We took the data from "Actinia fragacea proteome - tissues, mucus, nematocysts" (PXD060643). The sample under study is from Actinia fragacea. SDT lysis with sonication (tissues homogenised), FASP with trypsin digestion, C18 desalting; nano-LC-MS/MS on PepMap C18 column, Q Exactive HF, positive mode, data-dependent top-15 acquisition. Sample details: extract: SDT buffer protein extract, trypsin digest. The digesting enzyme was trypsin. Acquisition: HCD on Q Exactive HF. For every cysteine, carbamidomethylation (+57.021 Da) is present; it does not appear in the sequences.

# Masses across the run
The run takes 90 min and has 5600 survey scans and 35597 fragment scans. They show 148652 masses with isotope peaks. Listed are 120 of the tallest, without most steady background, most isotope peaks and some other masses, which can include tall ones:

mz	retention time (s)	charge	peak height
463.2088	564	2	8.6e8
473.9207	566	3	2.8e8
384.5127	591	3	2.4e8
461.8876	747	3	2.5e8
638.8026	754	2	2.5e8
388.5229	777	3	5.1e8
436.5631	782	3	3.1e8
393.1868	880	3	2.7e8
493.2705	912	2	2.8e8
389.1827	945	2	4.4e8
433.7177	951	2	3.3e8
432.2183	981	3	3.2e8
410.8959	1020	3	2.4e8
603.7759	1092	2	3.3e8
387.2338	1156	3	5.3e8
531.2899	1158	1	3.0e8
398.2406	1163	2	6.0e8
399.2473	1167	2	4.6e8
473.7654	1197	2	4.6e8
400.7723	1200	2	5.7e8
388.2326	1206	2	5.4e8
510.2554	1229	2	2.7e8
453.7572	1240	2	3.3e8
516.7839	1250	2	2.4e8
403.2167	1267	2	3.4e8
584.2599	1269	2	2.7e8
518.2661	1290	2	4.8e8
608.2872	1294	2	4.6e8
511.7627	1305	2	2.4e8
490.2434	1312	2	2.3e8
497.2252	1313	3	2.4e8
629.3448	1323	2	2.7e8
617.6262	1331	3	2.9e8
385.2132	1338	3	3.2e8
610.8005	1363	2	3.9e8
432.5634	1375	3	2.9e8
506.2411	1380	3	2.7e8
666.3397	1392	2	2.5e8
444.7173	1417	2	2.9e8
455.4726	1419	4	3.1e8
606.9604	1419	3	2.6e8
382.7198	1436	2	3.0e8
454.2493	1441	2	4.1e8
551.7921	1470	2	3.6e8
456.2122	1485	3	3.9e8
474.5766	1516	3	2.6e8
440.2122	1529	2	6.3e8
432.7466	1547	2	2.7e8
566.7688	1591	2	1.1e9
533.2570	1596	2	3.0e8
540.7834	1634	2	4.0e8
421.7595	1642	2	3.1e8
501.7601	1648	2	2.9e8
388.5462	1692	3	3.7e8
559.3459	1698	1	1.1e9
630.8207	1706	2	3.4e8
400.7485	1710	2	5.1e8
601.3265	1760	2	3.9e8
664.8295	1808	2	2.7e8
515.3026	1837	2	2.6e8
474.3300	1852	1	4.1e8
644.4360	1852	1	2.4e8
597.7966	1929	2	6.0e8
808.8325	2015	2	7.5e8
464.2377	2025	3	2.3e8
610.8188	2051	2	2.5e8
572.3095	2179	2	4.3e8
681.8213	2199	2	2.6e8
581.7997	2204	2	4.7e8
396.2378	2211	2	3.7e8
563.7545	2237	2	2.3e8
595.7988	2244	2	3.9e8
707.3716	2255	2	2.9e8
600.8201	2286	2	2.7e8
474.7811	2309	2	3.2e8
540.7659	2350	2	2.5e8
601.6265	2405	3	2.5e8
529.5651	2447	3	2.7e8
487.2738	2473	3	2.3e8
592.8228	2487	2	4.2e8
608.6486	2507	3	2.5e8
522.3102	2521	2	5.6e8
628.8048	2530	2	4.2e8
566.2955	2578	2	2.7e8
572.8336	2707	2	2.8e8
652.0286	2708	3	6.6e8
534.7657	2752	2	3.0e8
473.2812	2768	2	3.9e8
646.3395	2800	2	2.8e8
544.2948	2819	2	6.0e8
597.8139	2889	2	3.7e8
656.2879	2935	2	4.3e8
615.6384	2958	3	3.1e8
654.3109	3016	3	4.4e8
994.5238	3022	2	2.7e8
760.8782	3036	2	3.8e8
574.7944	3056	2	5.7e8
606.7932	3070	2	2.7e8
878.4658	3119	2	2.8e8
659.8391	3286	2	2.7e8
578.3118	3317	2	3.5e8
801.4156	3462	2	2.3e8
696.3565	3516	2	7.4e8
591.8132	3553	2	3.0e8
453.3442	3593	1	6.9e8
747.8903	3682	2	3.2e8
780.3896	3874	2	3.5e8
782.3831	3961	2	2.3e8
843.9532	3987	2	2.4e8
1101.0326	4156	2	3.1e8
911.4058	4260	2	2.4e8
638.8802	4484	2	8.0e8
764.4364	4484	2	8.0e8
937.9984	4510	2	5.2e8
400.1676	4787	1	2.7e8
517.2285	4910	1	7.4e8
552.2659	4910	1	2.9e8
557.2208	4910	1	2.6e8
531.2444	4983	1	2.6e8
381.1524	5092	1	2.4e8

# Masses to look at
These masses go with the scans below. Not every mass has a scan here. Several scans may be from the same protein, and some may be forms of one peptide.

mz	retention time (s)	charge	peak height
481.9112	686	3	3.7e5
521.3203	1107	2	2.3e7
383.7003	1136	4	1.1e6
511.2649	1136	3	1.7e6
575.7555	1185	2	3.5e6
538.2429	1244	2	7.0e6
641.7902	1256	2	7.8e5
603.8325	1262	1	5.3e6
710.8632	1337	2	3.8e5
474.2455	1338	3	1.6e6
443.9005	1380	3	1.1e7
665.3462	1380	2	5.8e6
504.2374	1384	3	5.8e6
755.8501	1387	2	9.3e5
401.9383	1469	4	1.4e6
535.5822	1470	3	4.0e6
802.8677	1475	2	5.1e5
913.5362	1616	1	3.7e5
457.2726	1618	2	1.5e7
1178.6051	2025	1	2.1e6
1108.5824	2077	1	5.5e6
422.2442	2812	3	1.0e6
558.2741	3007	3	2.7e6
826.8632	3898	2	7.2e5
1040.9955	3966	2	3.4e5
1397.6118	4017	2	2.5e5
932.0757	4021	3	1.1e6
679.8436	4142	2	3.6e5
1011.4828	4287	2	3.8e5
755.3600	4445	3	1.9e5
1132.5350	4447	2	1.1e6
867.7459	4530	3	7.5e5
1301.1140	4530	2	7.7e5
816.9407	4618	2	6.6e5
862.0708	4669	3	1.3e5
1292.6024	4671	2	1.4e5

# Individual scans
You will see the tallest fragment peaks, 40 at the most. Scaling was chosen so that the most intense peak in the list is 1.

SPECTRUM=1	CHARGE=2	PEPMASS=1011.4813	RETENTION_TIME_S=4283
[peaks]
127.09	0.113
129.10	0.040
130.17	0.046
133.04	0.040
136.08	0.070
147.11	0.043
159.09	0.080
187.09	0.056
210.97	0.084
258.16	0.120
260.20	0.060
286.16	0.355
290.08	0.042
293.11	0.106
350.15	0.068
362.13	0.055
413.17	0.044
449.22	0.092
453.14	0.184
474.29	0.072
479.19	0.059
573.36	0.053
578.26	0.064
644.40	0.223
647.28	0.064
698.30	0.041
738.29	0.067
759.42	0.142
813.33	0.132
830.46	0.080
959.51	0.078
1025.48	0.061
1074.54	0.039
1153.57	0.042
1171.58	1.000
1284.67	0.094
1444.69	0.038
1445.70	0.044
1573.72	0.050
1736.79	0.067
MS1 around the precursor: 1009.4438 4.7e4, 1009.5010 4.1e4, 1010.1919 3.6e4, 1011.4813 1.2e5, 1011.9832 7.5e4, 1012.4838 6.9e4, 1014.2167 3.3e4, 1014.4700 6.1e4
Rank 1: VWYECIPDEAN[Deamidated]AVDVLK [0.99]
Peak assignments:
147.11: y1 +K
260.20: y2 +L
474.29: y4 +DV
573.36: y5 +V
644.40: y6 +A
759.42: y7 +N[Deamidated]
830.46: y8 +A
959.51: y9 +E
1074.54: y10 +D
1171.58: y11 +P
1284.67: y12 +I
1736.79: y15 +YEC
286.16: b2 +VW
449.22: b3 +Y
578.26: b4 +E
738.29: b5 +C
129.10: y1-H2O
1153.57: y11-H2O
258.16: a2
290.08: internal-EC
293.11: internal-YE
350.15: internal-WY
413.17: internal-PDEA
453.14: internal-YEC
479.19: internal-WYE
133.04: Imm-C(cam)
136.08: Imm-Y
159.09: Imm-W

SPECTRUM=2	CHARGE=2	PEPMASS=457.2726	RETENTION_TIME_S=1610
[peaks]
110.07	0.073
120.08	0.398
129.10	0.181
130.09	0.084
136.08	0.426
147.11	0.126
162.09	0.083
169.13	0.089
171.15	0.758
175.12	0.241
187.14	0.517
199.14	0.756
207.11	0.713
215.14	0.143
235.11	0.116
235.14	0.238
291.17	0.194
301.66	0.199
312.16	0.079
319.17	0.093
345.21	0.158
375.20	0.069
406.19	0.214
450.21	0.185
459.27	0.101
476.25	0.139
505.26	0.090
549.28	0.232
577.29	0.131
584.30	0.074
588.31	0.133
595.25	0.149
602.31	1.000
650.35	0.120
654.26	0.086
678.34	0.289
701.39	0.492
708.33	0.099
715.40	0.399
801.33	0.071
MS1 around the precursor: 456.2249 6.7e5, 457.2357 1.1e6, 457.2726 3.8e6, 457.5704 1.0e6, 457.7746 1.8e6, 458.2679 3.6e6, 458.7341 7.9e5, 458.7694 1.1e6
Rank 1: VVIPVDGSK [0.99]
Peak assignments:
147.11: y1 +K
291.17: y3 +GS
406.19: y4 +D
505.26: y5 +V
602.31: y6 +P
301.66: y6^2
715.40: y7 +I
199.14: b2 +VV
129.10: y1-H2O
130.09: y1-NH3
584.30: y6-H2O
171.15: a2
312.16: internal-PVD

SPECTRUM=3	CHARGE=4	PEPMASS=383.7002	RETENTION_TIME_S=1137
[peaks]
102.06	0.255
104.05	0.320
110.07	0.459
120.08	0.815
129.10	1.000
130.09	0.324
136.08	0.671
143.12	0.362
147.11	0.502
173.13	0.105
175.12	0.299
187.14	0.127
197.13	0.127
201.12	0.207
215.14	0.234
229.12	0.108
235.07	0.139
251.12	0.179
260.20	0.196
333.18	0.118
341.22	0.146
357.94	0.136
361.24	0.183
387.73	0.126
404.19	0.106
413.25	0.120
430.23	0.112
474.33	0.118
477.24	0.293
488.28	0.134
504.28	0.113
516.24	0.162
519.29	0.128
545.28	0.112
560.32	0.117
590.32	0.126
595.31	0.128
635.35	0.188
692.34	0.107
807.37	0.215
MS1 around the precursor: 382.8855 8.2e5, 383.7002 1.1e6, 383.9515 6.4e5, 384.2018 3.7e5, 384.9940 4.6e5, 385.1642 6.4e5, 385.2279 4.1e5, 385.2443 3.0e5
Rank 1: NEAKGEEYHITLK [0.99]
Peak assignments:
147.11: y1 +K
260.20: y2 +L
361.24: y3 +T
474.33: y4 +I
387.73: y6^2 +YH
545.28: y9^2 +GEE
430.23: y11^3 +AK
129.10: y1-H2O
130.09: y1-NH3
102.06: Imm-E
110.07: Imm-H
136.08: Imm-Y

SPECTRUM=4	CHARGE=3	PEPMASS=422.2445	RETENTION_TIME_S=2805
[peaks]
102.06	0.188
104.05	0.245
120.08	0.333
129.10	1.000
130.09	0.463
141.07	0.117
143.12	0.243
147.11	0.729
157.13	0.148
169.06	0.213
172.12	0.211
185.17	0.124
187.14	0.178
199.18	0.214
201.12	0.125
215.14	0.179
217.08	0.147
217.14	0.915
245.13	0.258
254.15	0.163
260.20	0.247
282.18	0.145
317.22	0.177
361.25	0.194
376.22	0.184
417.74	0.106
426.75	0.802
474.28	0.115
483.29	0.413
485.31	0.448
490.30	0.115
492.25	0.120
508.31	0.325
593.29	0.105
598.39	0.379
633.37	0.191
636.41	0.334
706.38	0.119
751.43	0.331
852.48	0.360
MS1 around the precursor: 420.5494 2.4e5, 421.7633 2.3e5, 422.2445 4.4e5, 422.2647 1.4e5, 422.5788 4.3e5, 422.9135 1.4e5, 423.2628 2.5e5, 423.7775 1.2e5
Rank 1: no confident match

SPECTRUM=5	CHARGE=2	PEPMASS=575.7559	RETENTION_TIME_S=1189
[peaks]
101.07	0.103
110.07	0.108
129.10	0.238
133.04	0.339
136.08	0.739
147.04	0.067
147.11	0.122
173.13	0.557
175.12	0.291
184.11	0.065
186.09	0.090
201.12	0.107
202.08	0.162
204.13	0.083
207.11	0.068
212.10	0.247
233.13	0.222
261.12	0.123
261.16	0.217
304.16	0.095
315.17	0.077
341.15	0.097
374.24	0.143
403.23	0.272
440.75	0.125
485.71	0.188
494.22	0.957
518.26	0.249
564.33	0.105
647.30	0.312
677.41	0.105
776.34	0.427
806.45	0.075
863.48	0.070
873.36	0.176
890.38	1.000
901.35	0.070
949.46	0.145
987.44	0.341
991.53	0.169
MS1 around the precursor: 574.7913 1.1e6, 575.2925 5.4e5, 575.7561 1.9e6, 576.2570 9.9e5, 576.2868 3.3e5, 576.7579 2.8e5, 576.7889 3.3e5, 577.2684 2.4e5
Rank 1: YPNEEDVER [0.99]
Peak assignments:
175.12: y1 +R
304.16: y2 +E
403.23: y3 +V
518.26: y4 +D
647.30: y5 +E
776.34: y6 +E
890.38: y7 +N
987.44: y8 +P
494.22: y8^2
261.12: b2 +YP
873.36: y7-NH3
485.71: y8-NH3^2
233.13: a2
184.11: internal-PN-CO
212.10: internal-PN
341.15: internal-PNE
136.08: Imm-Y

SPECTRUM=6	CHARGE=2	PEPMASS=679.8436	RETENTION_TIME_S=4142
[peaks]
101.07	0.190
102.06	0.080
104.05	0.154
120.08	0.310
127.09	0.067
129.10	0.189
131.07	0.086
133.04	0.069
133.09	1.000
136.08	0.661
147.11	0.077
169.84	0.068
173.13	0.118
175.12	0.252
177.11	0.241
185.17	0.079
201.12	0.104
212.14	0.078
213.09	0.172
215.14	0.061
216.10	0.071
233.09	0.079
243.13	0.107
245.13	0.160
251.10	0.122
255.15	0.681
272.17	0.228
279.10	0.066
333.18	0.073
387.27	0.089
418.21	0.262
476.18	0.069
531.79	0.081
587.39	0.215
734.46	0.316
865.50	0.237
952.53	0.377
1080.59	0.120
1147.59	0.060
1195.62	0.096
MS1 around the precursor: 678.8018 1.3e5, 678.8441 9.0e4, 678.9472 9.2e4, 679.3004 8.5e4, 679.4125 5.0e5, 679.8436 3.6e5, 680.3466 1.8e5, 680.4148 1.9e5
Rank 1: YDQSMFSILVR [0.99]
Peak assignments:
175.12: y1 +R
387.27: y3 +LV
587.39: y5 +SI
734.46: y6 +F
865.50: y7 +M
952.53: y8 +S
1080.59: y9 +Q
1195.62: y10 +D
279.10: b2 +YD
531.79: y9-H2O^2
476.18: b4-H2O
251.10: a2
173.13: internal-SI-CO
201.12: internal-SI
216.10: internal-QS
101.07: Imm-Q
104.05: Imm-M
120.08: Imm-F
136.08: Imm-Y

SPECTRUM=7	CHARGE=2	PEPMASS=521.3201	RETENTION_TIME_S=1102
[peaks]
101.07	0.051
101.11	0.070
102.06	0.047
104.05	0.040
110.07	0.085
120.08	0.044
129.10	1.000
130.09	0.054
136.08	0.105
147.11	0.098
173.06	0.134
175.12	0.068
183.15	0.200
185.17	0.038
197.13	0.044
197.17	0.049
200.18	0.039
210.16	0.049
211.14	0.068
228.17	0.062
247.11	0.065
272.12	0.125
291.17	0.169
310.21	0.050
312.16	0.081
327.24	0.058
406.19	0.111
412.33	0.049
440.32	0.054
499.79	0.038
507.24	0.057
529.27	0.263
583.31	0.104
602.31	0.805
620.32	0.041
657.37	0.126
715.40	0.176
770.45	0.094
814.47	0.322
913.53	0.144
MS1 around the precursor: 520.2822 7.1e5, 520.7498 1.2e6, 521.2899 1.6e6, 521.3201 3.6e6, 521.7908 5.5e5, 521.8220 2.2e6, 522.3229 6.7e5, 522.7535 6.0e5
Compared with scan 2, this peptide measures about 128.10 Da heavier. Shared peaks include that scan's y1, y3, y4, y6 and y7. Shifted by that mass: that scan's b2 to 327.24 (b3 here).
Rank 1: KVVIPVDGSK [0.99]
Peak assignments:
147.11: y1 +K
291.17: y3 +GS
406.19: y4 +D
602.31: y6 +PV
715.40: y7 +I
814.47: y8 +V
913.53: y9 +V
228.17: b2 +KV
327.24: b3 +V
440.32: b4 +I
129.10: y1-H2O
130.09: y1-NH3
210.16: b2-H2O
211.14: b2-NH3
310.21: b3-NH3
101.11: a1
200.18: a2
412.33: a4
173.06: internal-DG
197.13: internal-PV
272.12: internal-VDG
312.16: internal-PVD

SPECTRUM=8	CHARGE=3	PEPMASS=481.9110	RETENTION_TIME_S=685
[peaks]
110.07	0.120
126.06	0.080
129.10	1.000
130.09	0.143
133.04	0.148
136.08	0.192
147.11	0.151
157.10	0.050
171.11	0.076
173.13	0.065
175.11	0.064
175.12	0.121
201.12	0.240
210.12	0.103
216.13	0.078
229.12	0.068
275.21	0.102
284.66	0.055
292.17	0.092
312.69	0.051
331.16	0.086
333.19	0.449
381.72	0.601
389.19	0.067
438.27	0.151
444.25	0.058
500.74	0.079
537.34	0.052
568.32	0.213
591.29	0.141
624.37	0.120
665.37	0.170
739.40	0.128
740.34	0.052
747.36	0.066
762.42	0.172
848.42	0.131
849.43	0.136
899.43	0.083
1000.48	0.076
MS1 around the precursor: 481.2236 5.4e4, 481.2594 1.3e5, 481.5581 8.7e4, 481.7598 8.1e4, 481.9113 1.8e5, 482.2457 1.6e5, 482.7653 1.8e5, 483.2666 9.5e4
Rank 1: SKDITCDSVYKK [0.99]
Peak assignments:
147.11: y1 +K
275.21: y2 +K
438.27: y3 +Y
537.34: y4 +V
624.37: y5 +S
312.69: y5^2
739.40: y6 +D
899.43: y7 +C
1000.48: y8 +T
500.74: y8^2
216.13: b2 +SK
331.16: b3 +D
444.25: b4 +I
129.10: y1-H2O
130.09: y1-NH3
133.04: Imm-C(cam)
136.08: Imm-Y

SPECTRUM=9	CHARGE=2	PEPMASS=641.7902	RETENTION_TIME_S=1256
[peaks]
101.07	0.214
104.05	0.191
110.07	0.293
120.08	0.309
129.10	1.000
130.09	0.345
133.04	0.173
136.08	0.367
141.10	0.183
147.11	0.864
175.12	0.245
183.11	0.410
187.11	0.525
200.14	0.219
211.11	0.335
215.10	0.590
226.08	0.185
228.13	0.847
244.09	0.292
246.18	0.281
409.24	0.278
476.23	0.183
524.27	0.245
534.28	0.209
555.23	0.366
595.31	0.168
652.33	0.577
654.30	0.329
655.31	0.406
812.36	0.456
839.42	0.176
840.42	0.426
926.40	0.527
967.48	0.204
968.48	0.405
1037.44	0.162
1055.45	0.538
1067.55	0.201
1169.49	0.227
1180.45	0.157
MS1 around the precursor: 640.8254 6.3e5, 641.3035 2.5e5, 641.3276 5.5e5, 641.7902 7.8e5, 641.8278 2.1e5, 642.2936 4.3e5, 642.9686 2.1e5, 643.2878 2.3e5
Rank 1: LNENCGADYVK [0.99]
Peak assignments:
147.11: y1 +K
246.18: y2 +V
409.24: y3 +Y
524.27: y4 +D
595.31: y5 +A
652.33: y6 +G
812.36: y7 +C
926.40: y8 +N
1055.45: y9 +E
1169.49: y10 +N
228.13: b2 +LN
129.10: y1-H2O
130.09: y1-NH3
1037.44: y9-H2O
211.11: b2-NH3
200.14: a2
226.08: internal-NE-H2O
244.09: internal-NE
133.04: Imm-C(cam)
136.08: Imm-Y

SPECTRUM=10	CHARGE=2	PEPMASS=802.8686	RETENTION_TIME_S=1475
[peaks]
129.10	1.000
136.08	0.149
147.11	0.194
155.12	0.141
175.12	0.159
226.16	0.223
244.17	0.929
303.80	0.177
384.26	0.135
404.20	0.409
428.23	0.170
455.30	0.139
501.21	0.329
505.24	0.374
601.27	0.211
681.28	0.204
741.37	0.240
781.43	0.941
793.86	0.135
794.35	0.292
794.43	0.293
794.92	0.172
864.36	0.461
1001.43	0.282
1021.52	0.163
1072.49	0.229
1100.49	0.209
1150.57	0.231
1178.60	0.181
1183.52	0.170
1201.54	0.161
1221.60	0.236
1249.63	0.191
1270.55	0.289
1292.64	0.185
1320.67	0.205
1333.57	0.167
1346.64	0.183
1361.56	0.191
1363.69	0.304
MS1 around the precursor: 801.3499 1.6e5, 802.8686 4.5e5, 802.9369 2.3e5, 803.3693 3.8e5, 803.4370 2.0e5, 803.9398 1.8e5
Rank 1: SFWGRDDHVTCPK [0.99]
Peak assignments:
147.11: y1 +K
244.17: y2 +P
404.20: y3 +C
505.24: y4 +T
741.37: y6 +HV
864.36: b7
1001.43: b8 +H
501.21: b8^2
1100.49: b9 +V
1201.54: b10 +T
601.27: b10^2
1361.56: b11 +C
681.28: b11^2
129.10: y1-H2O
226.16: y2-H2O
1183.52: b10-H2O
1072.49: a9
1333.57: a11
793.86: p-H2O^2
794.35: p-NH3^2

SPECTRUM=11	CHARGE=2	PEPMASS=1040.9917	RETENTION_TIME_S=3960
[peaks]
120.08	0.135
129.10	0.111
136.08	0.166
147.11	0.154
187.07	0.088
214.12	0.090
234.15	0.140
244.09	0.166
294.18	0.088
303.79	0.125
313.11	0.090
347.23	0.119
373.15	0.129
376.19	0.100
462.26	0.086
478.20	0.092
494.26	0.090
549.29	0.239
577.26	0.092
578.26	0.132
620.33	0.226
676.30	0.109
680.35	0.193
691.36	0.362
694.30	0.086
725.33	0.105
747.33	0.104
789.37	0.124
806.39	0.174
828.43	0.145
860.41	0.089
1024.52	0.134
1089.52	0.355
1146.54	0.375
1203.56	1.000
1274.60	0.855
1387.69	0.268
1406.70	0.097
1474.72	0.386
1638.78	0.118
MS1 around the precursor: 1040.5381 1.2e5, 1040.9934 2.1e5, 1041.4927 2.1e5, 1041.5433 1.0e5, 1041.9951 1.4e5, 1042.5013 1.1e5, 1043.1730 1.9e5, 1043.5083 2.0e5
Rank 1: IGEGSYSLAGGPWDAASDLSK [0.90]
Peak assignments:
147.11: y1 +K
234.15: y2 +S
347.23: y3 +L
462.26: y4 +D
549.29: y5 +S
620.33: y6 +A
691.36: y7 +A
806.39: y8 +D
1146.54: y11 +GPW
1203.56: y12 +G
1274.60: y13 +A
1387.69: y14 +L
1474.72: y15 +S
694.30: b7
1089.52: b12
129.10: y1-H2O
676.30: b7-H2O
789.37: b8-H2O
860.41: b9-H2O
187.07: internal-GE
244.09: internal-GEG
373.15: internal-WDA
136.08: Imm-Y

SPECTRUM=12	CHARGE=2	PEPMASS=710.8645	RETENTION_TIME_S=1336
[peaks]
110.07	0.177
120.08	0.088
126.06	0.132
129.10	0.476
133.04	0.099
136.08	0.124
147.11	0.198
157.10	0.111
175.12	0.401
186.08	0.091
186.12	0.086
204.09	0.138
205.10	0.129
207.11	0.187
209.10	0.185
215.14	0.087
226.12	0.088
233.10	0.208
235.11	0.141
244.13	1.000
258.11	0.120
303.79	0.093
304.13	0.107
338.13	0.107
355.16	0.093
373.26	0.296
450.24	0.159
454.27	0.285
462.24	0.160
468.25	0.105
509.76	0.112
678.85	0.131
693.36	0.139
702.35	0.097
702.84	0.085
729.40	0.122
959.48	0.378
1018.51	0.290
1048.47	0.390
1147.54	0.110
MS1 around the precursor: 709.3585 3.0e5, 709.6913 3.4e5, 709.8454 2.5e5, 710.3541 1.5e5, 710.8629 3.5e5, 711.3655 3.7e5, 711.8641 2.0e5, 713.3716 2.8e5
Rank 1: SFARPSGTEDVVR [0.90]
Peak assignments:
175.12: y1 +R
373.26: y3 +VV
959.48: y9
235.11: b2 +SF
462.24: b4 +AR
1048.47: b10
1147.54: b11 +V
207.11: a2
702.35: p-NH3^2
120.08: Imm-F

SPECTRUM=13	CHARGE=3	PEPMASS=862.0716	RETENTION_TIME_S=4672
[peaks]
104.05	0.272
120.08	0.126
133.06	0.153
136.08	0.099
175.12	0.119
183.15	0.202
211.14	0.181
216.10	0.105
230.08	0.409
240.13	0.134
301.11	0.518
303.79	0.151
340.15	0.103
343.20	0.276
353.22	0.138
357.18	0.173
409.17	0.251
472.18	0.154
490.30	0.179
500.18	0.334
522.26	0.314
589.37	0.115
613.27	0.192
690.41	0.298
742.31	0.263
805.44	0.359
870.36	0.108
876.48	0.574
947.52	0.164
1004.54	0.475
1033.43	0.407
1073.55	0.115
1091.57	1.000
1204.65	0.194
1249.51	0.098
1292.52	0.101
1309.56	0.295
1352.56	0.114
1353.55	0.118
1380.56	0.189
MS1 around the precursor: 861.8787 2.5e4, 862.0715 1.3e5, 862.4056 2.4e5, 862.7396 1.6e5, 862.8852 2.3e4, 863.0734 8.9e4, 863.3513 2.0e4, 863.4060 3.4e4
Rank 1: [Gln->pyro-Glu]-QIDCLEQYSEMISGAADTVTTLR [0.99]
Peak assignments:
175.12: y1 +R
490.30: y4 +TTL
589.37: y5 +V
690.41: y6 +T
805.44: y7 +D
876.48: y8 +A
947.52: y9 +A
1004.54: y10 +G
1091.57: y11 +S
1204.65: y12 +I
340.15: b3 +[Gln->pyro-Glu]-QID
500.18: b4 +C
613.27: b5 +L
742.31: b6 +E
870.36: b7 +Q
1033.43: b8 +Y
1249.51: b10 +SE
1380.56: b11 +M
1073.55: y11-H2O
472.18: a4
216.10: internal-SGA
104.05: Imm-M
136.08: Imm-Y

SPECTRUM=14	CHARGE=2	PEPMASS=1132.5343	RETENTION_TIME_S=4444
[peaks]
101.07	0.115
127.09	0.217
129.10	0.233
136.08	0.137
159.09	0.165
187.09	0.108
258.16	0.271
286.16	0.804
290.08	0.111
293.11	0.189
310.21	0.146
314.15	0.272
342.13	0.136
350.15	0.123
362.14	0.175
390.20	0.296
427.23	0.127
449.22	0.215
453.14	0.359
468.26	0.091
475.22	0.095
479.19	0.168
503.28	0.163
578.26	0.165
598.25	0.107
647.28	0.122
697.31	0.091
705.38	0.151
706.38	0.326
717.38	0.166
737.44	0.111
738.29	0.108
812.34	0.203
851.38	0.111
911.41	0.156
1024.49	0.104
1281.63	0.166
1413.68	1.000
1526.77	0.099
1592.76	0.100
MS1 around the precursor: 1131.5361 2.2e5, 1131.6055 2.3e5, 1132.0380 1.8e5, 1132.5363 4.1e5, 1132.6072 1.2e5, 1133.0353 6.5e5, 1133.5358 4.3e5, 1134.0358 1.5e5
Compared with scan 1, the neutral mass is about 242.11 Da heavier. Shared peaks include scan 1's b2, b3, b4 and b5. Moved by the same mass: that scan's y11 to 1413.68 (y14 here), y12 to 1526.77 (y15 here).
Rank 1: VWYECIPDEANAVDVLKEGG [0.90]
Peak assignments:
390.20: y4
503.28: y5 +L
717.38: y7 +DV
1413.68: y14
1526.77: y15 +I
286.16: b2 +VW
449.22: b3 +Y
578.26: b4 +E
738.29: b5 +C
851.38: b6 +I
258.16: a2
290.08: internal-EC
293.11: internal-YE
342.13: internal-PDE
350.15: internal-WY
453.14: internal-YEC
479.19: internal-WYE
598.25: internal-PDEANA
136.08: Imm-Y
159.09: Imm-W

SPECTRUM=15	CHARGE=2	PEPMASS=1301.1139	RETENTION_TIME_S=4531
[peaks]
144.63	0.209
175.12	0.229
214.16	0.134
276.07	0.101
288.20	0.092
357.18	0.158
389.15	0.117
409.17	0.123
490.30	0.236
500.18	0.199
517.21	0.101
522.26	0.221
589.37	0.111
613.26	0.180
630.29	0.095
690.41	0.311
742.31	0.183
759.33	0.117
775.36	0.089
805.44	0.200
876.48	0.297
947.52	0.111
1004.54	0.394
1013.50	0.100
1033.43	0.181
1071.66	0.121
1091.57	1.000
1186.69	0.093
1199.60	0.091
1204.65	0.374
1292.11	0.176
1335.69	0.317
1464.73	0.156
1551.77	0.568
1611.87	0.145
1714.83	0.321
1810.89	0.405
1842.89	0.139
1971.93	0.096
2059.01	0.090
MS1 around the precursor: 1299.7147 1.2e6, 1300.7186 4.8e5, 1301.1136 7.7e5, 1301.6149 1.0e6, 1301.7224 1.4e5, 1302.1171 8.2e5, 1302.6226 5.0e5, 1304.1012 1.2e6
Compared with scan 13, this peptide measures about 17.02 Da heavier. Shared peaks include scan 13's y5, y6, y7, y8, y9, y10, y11 and y12. Shifted by that mass: scan 13's b3 to 357.18, b4 to 517.21, b5 to 630.29, b6 to 759.33.
Rank 1: QIDCLEQYSEMISGAADTVTTLR [0.99]
Peak assignments:
175.12: y1 +R
288.20: y2 +L
490.30: y4 +TT
589.37: y5 +V
690.41: y6 +T
805.44: y7 +D
876.48: y8 +A
947.52: y9 +A
1004.54: y10 +G
1091.57: y11 +S
1204.65: y12 +I
1335.69: y13 +M
1464.73: y14 +E
1551.77: y15 +S
1714.83: y16 +Y
1842.89: y17 +Q
1971.93: y18 +E
357.18: b3 +QID
517.21: b4 +C
630.29: b5 +L
759.33: b6 +E
500.18: b4-NH3
613.26: b5-NH3
742.31: b6-NH3
1033.43: b8-NH3
214.16: a2
1292.11: p-H2O^2
276.07: internal-DC
389.15: internal-IDC

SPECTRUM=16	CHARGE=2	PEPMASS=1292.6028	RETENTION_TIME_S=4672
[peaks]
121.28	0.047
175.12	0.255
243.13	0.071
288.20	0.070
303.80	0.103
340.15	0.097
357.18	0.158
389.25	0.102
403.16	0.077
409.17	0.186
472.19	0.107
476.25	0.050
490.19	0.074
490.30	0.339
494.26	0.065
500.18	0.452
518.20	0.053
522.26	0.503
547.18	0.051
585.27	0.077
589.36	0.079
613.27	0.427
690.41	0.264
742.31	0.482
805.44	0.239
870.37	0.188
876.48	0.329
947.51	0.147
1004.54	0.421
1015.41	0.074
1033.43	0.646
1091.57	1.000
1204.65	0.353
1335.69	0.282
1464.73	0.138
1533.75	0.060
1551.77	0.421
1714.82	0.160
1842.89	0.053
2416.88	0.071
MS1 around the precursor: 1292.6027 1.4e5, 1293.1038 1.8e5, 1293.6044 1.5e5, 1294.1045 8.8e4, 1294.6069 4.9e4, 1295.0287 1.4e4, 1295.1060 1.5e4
Same neutral mass as scan 13, in a different charge state and at about the same time. Shared peaks include scan 13's y5, y6, y7, y8, y9, y10, y11 and y12.
Rank 1: [Gln->pyro-Glu]-QIDCLEQYSEMISGAADTVTTLR [0.99]
Peak assignments:
175.12: y1 +R
288.20: y2 +L
389.25: y3 +T
490.30: y4 +T
589.36: y5 +V
690.41: y6 +T
805.44: y7 +D
876.48: y8 +A
947.51: y9 +A
1004.54: y10 +G
1091.57: y11 +S
1204.65: y12 +I
1335.69: y13 +M
1464.73: y14 +E
1551.77: y15 +S
1714.82: y16 +Y
1842.89: y17 +Q
340.15: b3 +[Gln->pyro-Glu]-QID
500.18: b4 +C
613.27: b5 +L
742.31: b6 +E
870.37: b7 +Q
1033.43: b8 +Y
1533.75: y15-H2O
1015.41: b8-H2O
472.19: a4
585.27: a5
243.13: internal-LE
403.16: internal-CLE
518.20: internal-DCLE

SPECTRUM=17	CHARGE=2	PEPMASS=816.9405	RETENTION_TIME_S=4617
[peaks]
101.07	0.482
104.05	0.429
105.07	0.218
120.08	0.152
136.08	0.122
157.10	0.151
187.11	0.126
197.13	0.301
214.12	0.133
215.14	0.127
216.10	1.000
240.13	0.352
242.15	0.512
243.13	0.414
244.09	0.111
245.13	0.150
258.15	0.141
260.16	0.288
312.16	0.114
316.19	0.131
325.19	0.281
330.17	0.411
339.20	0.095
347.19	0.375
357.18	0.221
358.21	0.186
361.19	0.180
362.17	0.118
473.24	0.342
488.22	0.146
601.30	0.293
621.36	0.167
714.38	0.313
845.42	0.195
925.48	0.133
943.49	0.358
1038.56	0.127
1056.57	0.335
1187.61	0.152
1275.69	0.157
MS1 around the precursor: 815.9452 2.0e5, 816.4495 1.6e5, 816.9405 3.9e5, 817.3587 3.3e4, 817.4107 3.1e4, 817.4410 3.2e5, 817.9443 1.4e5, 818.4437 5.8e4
Rank 1: ITQPFLDQLMVSQL [0.90]
Peak assignments:
260.16: y2 +QL
347.19: y3 +S
215.14: b2 +IT
943.49: b8
1056.57: b9 +L
1187.61: b10 +M
242.15: y2-H2O
243.13: y2-NH3
330.17: y3-NH3
197.13: b2-H2O
325.19: b3-H2O
925.48: b8-H2O
1038.56: b9-H2O
357.18: internal-LDQ
358.21: internal-PFL
473.24: internal-PFLD
488.22: internal-DQLM
601.30: internal-PFLDQ
714.38: internal-PFLDQL
101.07: Imm-Q
104.05: Imm-M
120.08: Imm-F

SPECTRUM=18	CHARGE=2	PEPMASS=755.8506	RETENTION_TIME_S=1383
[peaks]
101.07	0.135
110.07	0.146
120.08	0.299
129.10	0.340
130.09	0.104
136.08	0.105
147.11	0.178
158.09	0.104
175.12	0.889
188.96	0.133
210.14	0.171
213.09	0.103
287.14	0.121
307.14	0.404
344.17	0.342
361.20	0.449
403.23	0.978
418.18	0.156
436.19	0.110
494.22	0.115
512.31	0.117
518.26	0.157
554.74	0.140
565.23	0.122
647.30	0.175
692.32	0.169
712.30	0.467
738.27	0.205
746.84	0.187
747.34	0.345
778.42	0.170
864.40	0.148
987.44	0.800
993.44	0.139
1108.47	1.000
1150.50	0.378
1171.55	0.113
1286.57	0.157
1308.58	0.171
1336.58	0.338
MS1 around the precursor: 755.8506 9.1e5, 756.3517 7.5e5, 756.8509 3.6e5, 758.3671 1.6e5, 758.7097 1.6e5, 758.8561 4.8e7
Compared with scan 5, this peptide measures about 360.19 Da heavier. Recurring here: scan 5's y1, y3, y4, y5, y8 and y8^2.
Rank 1: FGRYPNEEDVER [0.99]
Peak assignments:
175.12: y1 +R
403.23: y3 +VE
518.26: y4 +D
647.30: y5 +E
987.44: y8 +PNE
494.22: y8^2
1150.50: y9 +Y
361.20: b3 +FGR
864.40: b7
993.44: b8 +E
1108.47: b9 +D
554.74: b9^2
1336.58: b11 +VE
158.09: y1-NH3
287.14: y2-NH3
344.17: b3-NH3
1308.58: a11
746.84: p-H2O^2
747.34: p-NH3^2
120.08: Imm-F
136.08: Imm-Y

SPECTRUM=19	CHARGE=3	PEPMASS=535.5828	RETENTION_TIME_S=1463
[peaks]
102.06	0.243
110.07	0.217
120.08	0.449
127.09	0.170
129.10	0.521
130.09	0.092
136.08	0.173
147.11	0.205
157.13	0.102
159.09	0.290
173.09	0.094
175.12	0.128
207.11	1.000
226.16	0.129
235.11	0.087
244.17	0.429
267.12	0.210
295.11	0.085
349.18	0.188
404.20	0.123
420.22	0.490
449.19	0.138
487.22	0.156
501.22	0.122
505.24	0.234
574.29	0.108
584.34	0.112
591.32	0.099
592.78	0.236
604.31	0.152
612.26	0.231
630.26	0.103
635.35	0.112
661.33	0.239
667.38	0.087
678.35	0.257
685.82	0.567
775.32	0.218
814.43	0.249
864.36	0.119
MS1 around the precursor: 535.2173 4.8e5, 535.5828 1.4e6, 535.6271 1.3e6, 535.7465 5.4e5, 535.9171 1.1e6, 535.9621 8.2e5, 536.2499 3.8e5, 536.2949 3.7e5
Same neutral mass as scan 10, at another charge and at about the same time. Shared peaks include that scan's b7, b8^2, y1, y2, y3 and y4.
Rank 1: SFWGRDDHVTCPK [0.99]
Peak assignments:
147.11: y1 +K
244.17: y2 +P
404.20: y3 +C
505.24: y4 +T
604.31: y5 +V
592.78: y10^2
685.82: y11^2 +W
235.11: b2 +SF
864.36: b7
501.22: b8^2 +H
129.10: y1-H2O
130.09: y1-NH3
226.16: y2-H2O
207.11: a2
110.07: Imm-H
120.08: Imm-F
159.09: Imm-W

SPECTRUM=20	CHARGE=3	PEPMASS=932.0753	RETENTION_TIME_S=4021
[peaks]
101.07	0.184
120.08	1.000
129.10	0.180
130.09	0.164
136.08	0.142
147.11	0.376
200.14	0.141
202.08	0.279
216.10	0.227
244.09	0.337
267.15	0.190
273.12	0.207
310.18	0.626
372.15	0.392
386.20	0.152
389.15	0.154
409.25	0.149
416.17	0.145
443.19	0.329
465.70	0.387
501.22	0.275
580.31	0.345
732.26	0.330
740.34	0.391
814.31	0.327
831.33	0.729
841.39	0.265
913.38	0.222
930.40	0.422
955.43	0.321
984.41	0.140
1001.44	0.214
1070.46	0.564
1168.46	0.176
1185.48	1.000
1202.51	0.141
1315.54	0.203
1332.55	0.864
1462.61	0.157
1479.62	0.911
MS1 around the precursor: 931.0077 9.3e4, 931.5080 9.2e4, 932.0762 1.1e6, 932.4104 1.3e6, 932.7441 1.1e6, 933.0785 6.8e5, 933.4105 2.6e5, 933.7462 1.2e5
Rank 1: NEQACEVVASNIFFDDNTCGNVYK [0.99]
Peak assignments:
147.11: y1 +K
310.18: y2 +Y
409.25: y3 +V
580.31: y5 +GN
740.34: y6 +C
841.39: y7 +T
955.43: y8 +N
1070.46: y9 +D
1185.48: y10 +D
1332.55: y11 +F
1479.62: y12 +F
244.09: b2 +NE
372.15: b3 +Q
443.19: b4 +A
732.26: b6 +CE
831.33: b7 +V
930.40: b8 +V
1001.44: b9 +A
1202.51: b11 +SN
129.10: y1-H2O
130.09: y1-NH3
1168.46: y10-NH3
1462.61: y12-NH3
814.31: b7-NH3
913.38: b8-NH3
984.41: b9-NH3
216.10: a2
202.08: internal-SN
273.12: internal-ASN
386.20: internal-ASNI
389.15: internal-CEV
101.07: Imm-Q
120.08: Imm-F
136.08: Imm-Y

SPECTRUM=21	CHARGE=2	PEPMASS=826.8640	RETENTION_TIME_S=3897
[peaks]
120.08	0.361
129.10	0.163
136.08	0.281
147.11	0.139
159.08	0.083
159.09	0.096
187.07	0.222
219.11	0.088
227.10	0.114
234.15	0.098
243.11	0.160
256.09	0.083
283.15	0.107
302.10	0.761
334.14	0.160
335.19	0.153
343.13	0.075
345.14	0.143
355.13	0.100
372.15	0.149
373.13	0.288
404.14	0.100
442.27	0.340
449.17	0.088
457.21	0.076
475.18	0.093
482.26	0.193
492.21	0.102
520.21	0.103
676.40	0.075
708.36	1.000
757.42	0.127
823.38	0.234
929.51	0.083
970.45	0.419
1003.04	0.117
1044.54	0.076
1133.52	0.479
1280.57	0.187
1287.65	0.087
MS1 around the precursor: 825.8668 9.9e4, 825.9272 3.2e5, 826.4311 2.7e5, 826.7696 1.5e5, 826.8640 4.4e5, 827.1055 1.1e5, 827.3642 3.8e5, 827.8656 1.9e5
Rank 1: ADDAFYFDPEFTSK [0.99]
Peak assignments:
147.11: y1 +K
234.15: y2 +S
335.19: y3 +T
482.26: y4 +F
708.36: y6 +PE
823.38: y7 +D
970.45: y8 +F
1133.52: y9 +Y
187.07: b2 +AD
302.10: b3 +D
373.13: b4 +A
520.21: b5 +F
129.10: y1-H2O
355.13: b4-H2O
159.08: a2
345.14: a4
492.21: a5
219.11: internal-AF
227.10: internal-PE
334.14: internal-DAF
449.17: internal-DDAF
120.08: Imm-F
136.08: Imm-Y

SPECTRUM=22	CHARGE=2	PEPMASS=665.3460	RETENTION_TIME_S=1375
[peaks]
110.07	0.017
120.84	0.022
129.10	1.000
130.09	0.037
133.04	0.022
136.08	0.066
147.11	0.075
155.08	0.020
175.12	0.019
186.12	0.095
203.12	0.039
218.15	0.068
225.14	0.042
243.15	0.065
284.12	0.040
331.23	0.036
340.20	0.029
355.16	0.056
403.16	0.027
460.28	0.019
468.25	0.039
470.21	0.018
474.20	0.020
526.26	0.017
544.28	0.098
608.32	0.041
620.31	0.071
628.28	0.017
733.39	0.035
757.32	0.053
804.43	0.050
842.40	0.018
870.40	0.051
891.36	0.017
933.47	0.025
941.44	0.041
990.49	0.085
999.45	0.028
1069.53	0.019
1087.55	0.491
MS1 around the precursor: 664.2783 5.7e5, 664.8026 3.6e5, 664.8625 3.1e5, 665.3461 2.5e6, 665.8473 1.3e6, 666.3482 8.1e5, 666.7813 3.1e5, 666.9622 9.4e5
Rank 1: GGKPGEAICELAK [0.99]
Peak assignments:
147.11: y1 +K
218.15: y2 +A
331.23: y3 +L
460.28: y4 +E
620.31: y5 +C
733.39: y6 +I
804.43: y7 +A
933.47: y8 +E
990.49: y9 +G
1087.55: y10 +P
544.28: y10^2
608.32: y11^2 +K
243.15: b3 +GGK
340.20: b4 +P
526.26: b6 +GE
999.45: b10
129.10: y1-H2O
130.09: y1-NH3
1069.53: y10-H2O
225.14: b3-H2O
155.08: internal-PG
186.12: internal-GK
284.12: internal-PGE
355.16: internal-PGEA
403.16: internal-ICE
468.25: internal-PGEAI
474.20: internal-EAIC
628.28: internal-PGEAIC
133.04: Imm-C(cam)

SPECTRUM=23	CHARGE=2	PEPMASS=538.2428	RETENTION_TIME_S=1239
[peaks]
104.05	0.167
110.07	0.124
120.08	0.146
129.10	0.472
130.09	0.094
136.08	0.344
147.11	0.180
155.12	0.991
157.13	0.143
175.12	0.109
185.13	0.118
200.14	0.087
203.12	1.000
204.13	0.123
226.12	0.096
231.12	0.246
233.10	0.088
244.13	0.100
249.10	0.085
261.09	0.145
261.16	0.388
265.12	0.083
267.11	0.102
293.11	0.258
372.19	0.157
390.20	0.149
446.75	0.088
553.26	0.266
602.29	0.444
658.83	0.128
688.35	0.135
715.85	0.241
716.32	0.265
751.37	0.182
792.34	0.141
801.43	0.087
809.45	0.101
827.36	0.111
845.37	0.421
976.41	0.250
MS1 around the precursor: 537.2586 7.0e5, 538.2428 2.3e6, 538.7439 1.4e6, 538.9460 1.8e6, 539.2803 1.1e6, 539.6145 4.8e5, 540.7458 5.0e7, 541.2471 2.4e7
Rank 1: VMEYYENK [0.99]
Peak assignments:
147.11: y1 +K
261.16: y2 +N
390.20: y3 +E
553.26: y4 +Y
716.32: y5 +Y
845.37: y6 +E
976.41: y7 +M
231.12: b2 +VM
129.10: y1-H2O
130.09: y1-NH3
244.13: y2-NH3
372.19: y3-H2O
827.36: y6-H2O
203.12: a2
233.10: internal-ME-CO
261.09: internal-ME
265.12: internal-EY-CO
293.11: internal-EY
104.05: Imm-M
136.08: Imm-Y

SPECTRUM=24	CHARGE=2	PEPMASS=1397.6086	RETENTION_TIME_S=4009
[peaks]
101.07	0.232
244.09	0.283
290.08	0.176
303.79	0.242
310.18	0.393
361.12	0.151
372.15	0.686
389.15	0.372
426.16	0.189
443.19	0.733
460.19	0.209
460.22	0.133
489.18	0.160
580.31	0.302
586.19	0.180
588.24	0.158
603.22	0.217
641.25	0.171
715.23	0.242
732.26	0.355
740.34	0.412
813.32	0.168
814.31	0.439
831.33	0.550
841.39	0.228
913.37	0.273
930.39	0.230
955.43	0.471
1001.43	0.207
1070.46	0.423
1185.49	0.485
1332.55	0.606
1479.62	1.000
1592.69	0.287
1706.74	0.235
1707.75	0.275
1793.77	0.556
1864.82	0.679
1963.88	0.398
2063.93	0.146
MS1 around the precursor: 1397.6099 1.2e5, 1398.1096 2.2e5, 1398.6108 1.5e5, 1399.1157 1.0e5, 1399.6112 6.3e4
The same neutral mass as scan 20, in a different charge state and at about the same time. The peaks in common include that scan's y5, y6, y7, y8, y9, y10, y11 and y12.
Rank 1: NEQACEVVASNIFFDDNTCGNVYK [0.99]
Peak assignments:
310.18: y2 +YK
580.31: y5 +GNV
740.34: y6 +C
841.39: y7 +T
955.43: y8 +N
1070.46: y9 +D
1185.49: y10 +D
1332.55: y11 +F
1479.62: y12 +F
1592.69: y13 +I
1706.74: y14 +N
1793.77: y15 +S
1864.82: y16 +A
1963.88: y17 +V
244.09: b2 +NE
372.15: b3 +Q
443.19: b4 +A
603.22: b5 +C
732.26: b6 +E
831.33: b7 +V
930.39: b8 +V
1001.43: b9 +A
426.16: b4-NH3
586.19: b5-NH3
715.23: b6-NH3
813.32: b7-H2O
814.31: b7-NH3
913.37: b8-NH3
1707.75: b15-NH3
290.08: internal-CE
361.12: internal-ACE
389.15: internal-CEV
460.19: internal-ACEV
489.18: internal-EQAC
101.07: Imm-Q

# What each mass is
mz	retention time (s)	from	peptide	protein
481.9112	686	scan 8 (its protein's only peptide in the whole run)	SKDITCDSVYKK	Uncharacterized protein LOC116300114 isoform X1 (A0A6P8IE10) (rests on one peptide)
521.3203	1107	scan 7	KVVIPVDGSK	Universal stress protein A-like protein (A0A6P8IRU8)
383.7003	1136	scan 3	NEAKGEEYHITLK	Adipose-secreted signaling protein (A0A6P8IVK1)
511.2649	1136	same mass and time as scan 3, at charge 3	NEAKGEEYHITLK	Adipose-secreted signaling protein (A0A6P8IVK1)
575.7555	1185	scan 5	YPNEEDVER	Uncharacterized protein LOC116289900 (A0A6P8HAR1)
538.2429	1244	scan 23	VMEYYENK	Universal stress protein A-like protein (A0A6P8IRU8)
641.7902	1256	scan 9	LNENCGADYVK	Phosphoacetylglucosamine mutase (A0A6P8HDY1)
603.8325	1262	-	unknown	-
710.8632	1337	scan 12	SFARPSGTEDVVR	Phosphoacetylglucosamine mutase (A0A6P8HDY1)
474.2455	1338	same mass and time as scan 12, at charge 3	SFARPSGTEDVVR	Phosphoacetylglucosamine mutase (A0A6P8HDY1)
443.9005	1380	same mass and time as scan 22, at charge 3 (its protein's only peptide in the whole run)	GGKPGEAICELAK	Uncharacterized protein LOC116306811 (A0A6P8J433) (rests on one peptide)
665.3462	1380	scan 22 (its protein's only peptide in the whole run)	GGKPGEAICELAK	Uncharacterized protein LOC116306811 (A0A6P8J433) (rests on one peptide)
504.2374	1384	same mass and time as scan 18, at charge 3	FGRYPNEEDVER	Uncharacterized protein LOC116289900 (A0A6P8HAR1)
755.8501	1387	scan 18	FGRYPNEEDVER	Uncharacterized protein LOC116289900 (A0A6P8HAR1)
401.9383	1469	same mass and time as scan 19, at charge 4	SFWGRDDHVTCPK	Cuticle collagen 1-like (A0A6P8IDG1)
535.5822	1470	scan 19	SFWGRDDHVTCPK	Cuticle collagen 1-like (A0A6P8IDG1)
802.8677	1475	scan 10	SFWGRDDHVTCPK	Cuticle collagen 1-like (A0A6P8IDG1)
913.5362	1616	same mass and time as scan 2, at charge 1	VVIPVDGSK	Universal stress protein A-like protein (A0A6P8IRU8)
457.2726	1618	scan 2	VVIPVDGSK	Universal stress protein A-like protein (A0A6P8IRU8)
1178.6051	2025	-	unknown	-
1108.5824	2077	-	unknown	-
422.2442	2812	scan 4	unknown	-
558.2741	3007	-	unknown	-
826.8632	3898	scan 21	ADDAFYFDPEFTSK	Ribosomal protein S6 kinase (A0A6P8IWA5)
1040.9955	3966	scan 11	IGEGSYSLAGGPWDAASDLSK	Ribosomal protein S6 kinase (A0A6P8IWA5)
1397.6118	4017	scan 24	NEQACEVVASNIFFDDNTCGNVYK	Cuticle collagen 1-like (A0A6P8IDG1)
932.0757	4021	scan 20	NEQACEVVASNIFFDDNTCGNVYK	Cuticle collagen 1-like (A0A6P8IDG1)
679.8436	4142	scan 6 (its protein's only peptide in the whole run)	YDQSMFSILVR	Uncharacterized protein LOC116294599 (A0A6P8HR84) (rests on one peptide)
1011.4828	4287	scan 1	VWYECIPDEAN[Deamidated]AVDVLK	Cuticle collagen 1-like (A0A6P8IDG1)
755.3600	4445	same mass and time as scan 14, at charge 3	VWYECIPDEANAVDVLKEGG	Cuticle collagen 1-like (A0A6P8IDG1)
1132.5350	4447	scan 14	VWYECIPDEANAVDVLKEGG	Cuticle collagen 1-like (A0A6P8IDG1)
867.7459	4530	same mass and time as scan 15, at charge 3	QIDCLEQYSEMISGAADTVTTLR	Uncharacterized protein LOC116289900 (A0A6P8HAR1)
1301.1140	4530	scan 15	QIDCLEQYSEMISGAADTVTTLR	Uncharacterized protein LOC116289900 (A0A6P8HAR1)
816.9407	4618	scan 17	ITQPFLDQLMVSQL	Cuticle collagen 1-like (A0A6P8IDG1)
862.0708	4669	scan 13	[Gln->pyro-Glu]-QIDCLEQYSEMISGAADTVTTLR	Uncharacterized protein LOC116289900 (A0A6P8HAR1)
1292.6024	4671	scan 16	[Gln->pyro-Glu]-QIDCLEQYSEMISGAADTVTTLR	Uncharacterized protein LOC116289900 (A0A6P8HAR1)

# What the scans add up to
- Scans 1, 10, 14, 17, 19, 20 and 24: 5 peptides of Cuticle collagen 1-like (LOC116299669, A0A6P8IDG1, Actinia tenebrosa). These scans cover residues 39-52, 187-199, 227-250 and 254-273 of its 292 residues.
- Scans 2, 7 and 23: 3 peptides of Universal stress protein A-like protein (LOC116304091, A0A6P8IRU8, Actinia tenebrosa). These scans cover residues 9-18 and 78-85 of its 165 residues.
- Scans 5, 13, 15, 16 and 18: 3 peptides of Uncharacterized protein LOC116289900 (LOC116289900, A0A6P8HAR1, Actinia tenebrosa). These scans cover residues 138-149 and 158-180 of its 334 residues.
- Scans 9 and 12: 2 peptides of Phosphoacetylglucosamine mutase (LOC116291593, A0A6P8HDY1, Actinia tenebrosa). These scans cover residues 243-253 and 495-507 of its 541 residues.
- Scans 11 and 21: 2 peptides of Ribosomal protein S6 kinase (LOC116305820, A0A6P8IWA5, Actinia tenebrosa). These scans cover residues 342-355 and 631-651 of its 737 residues.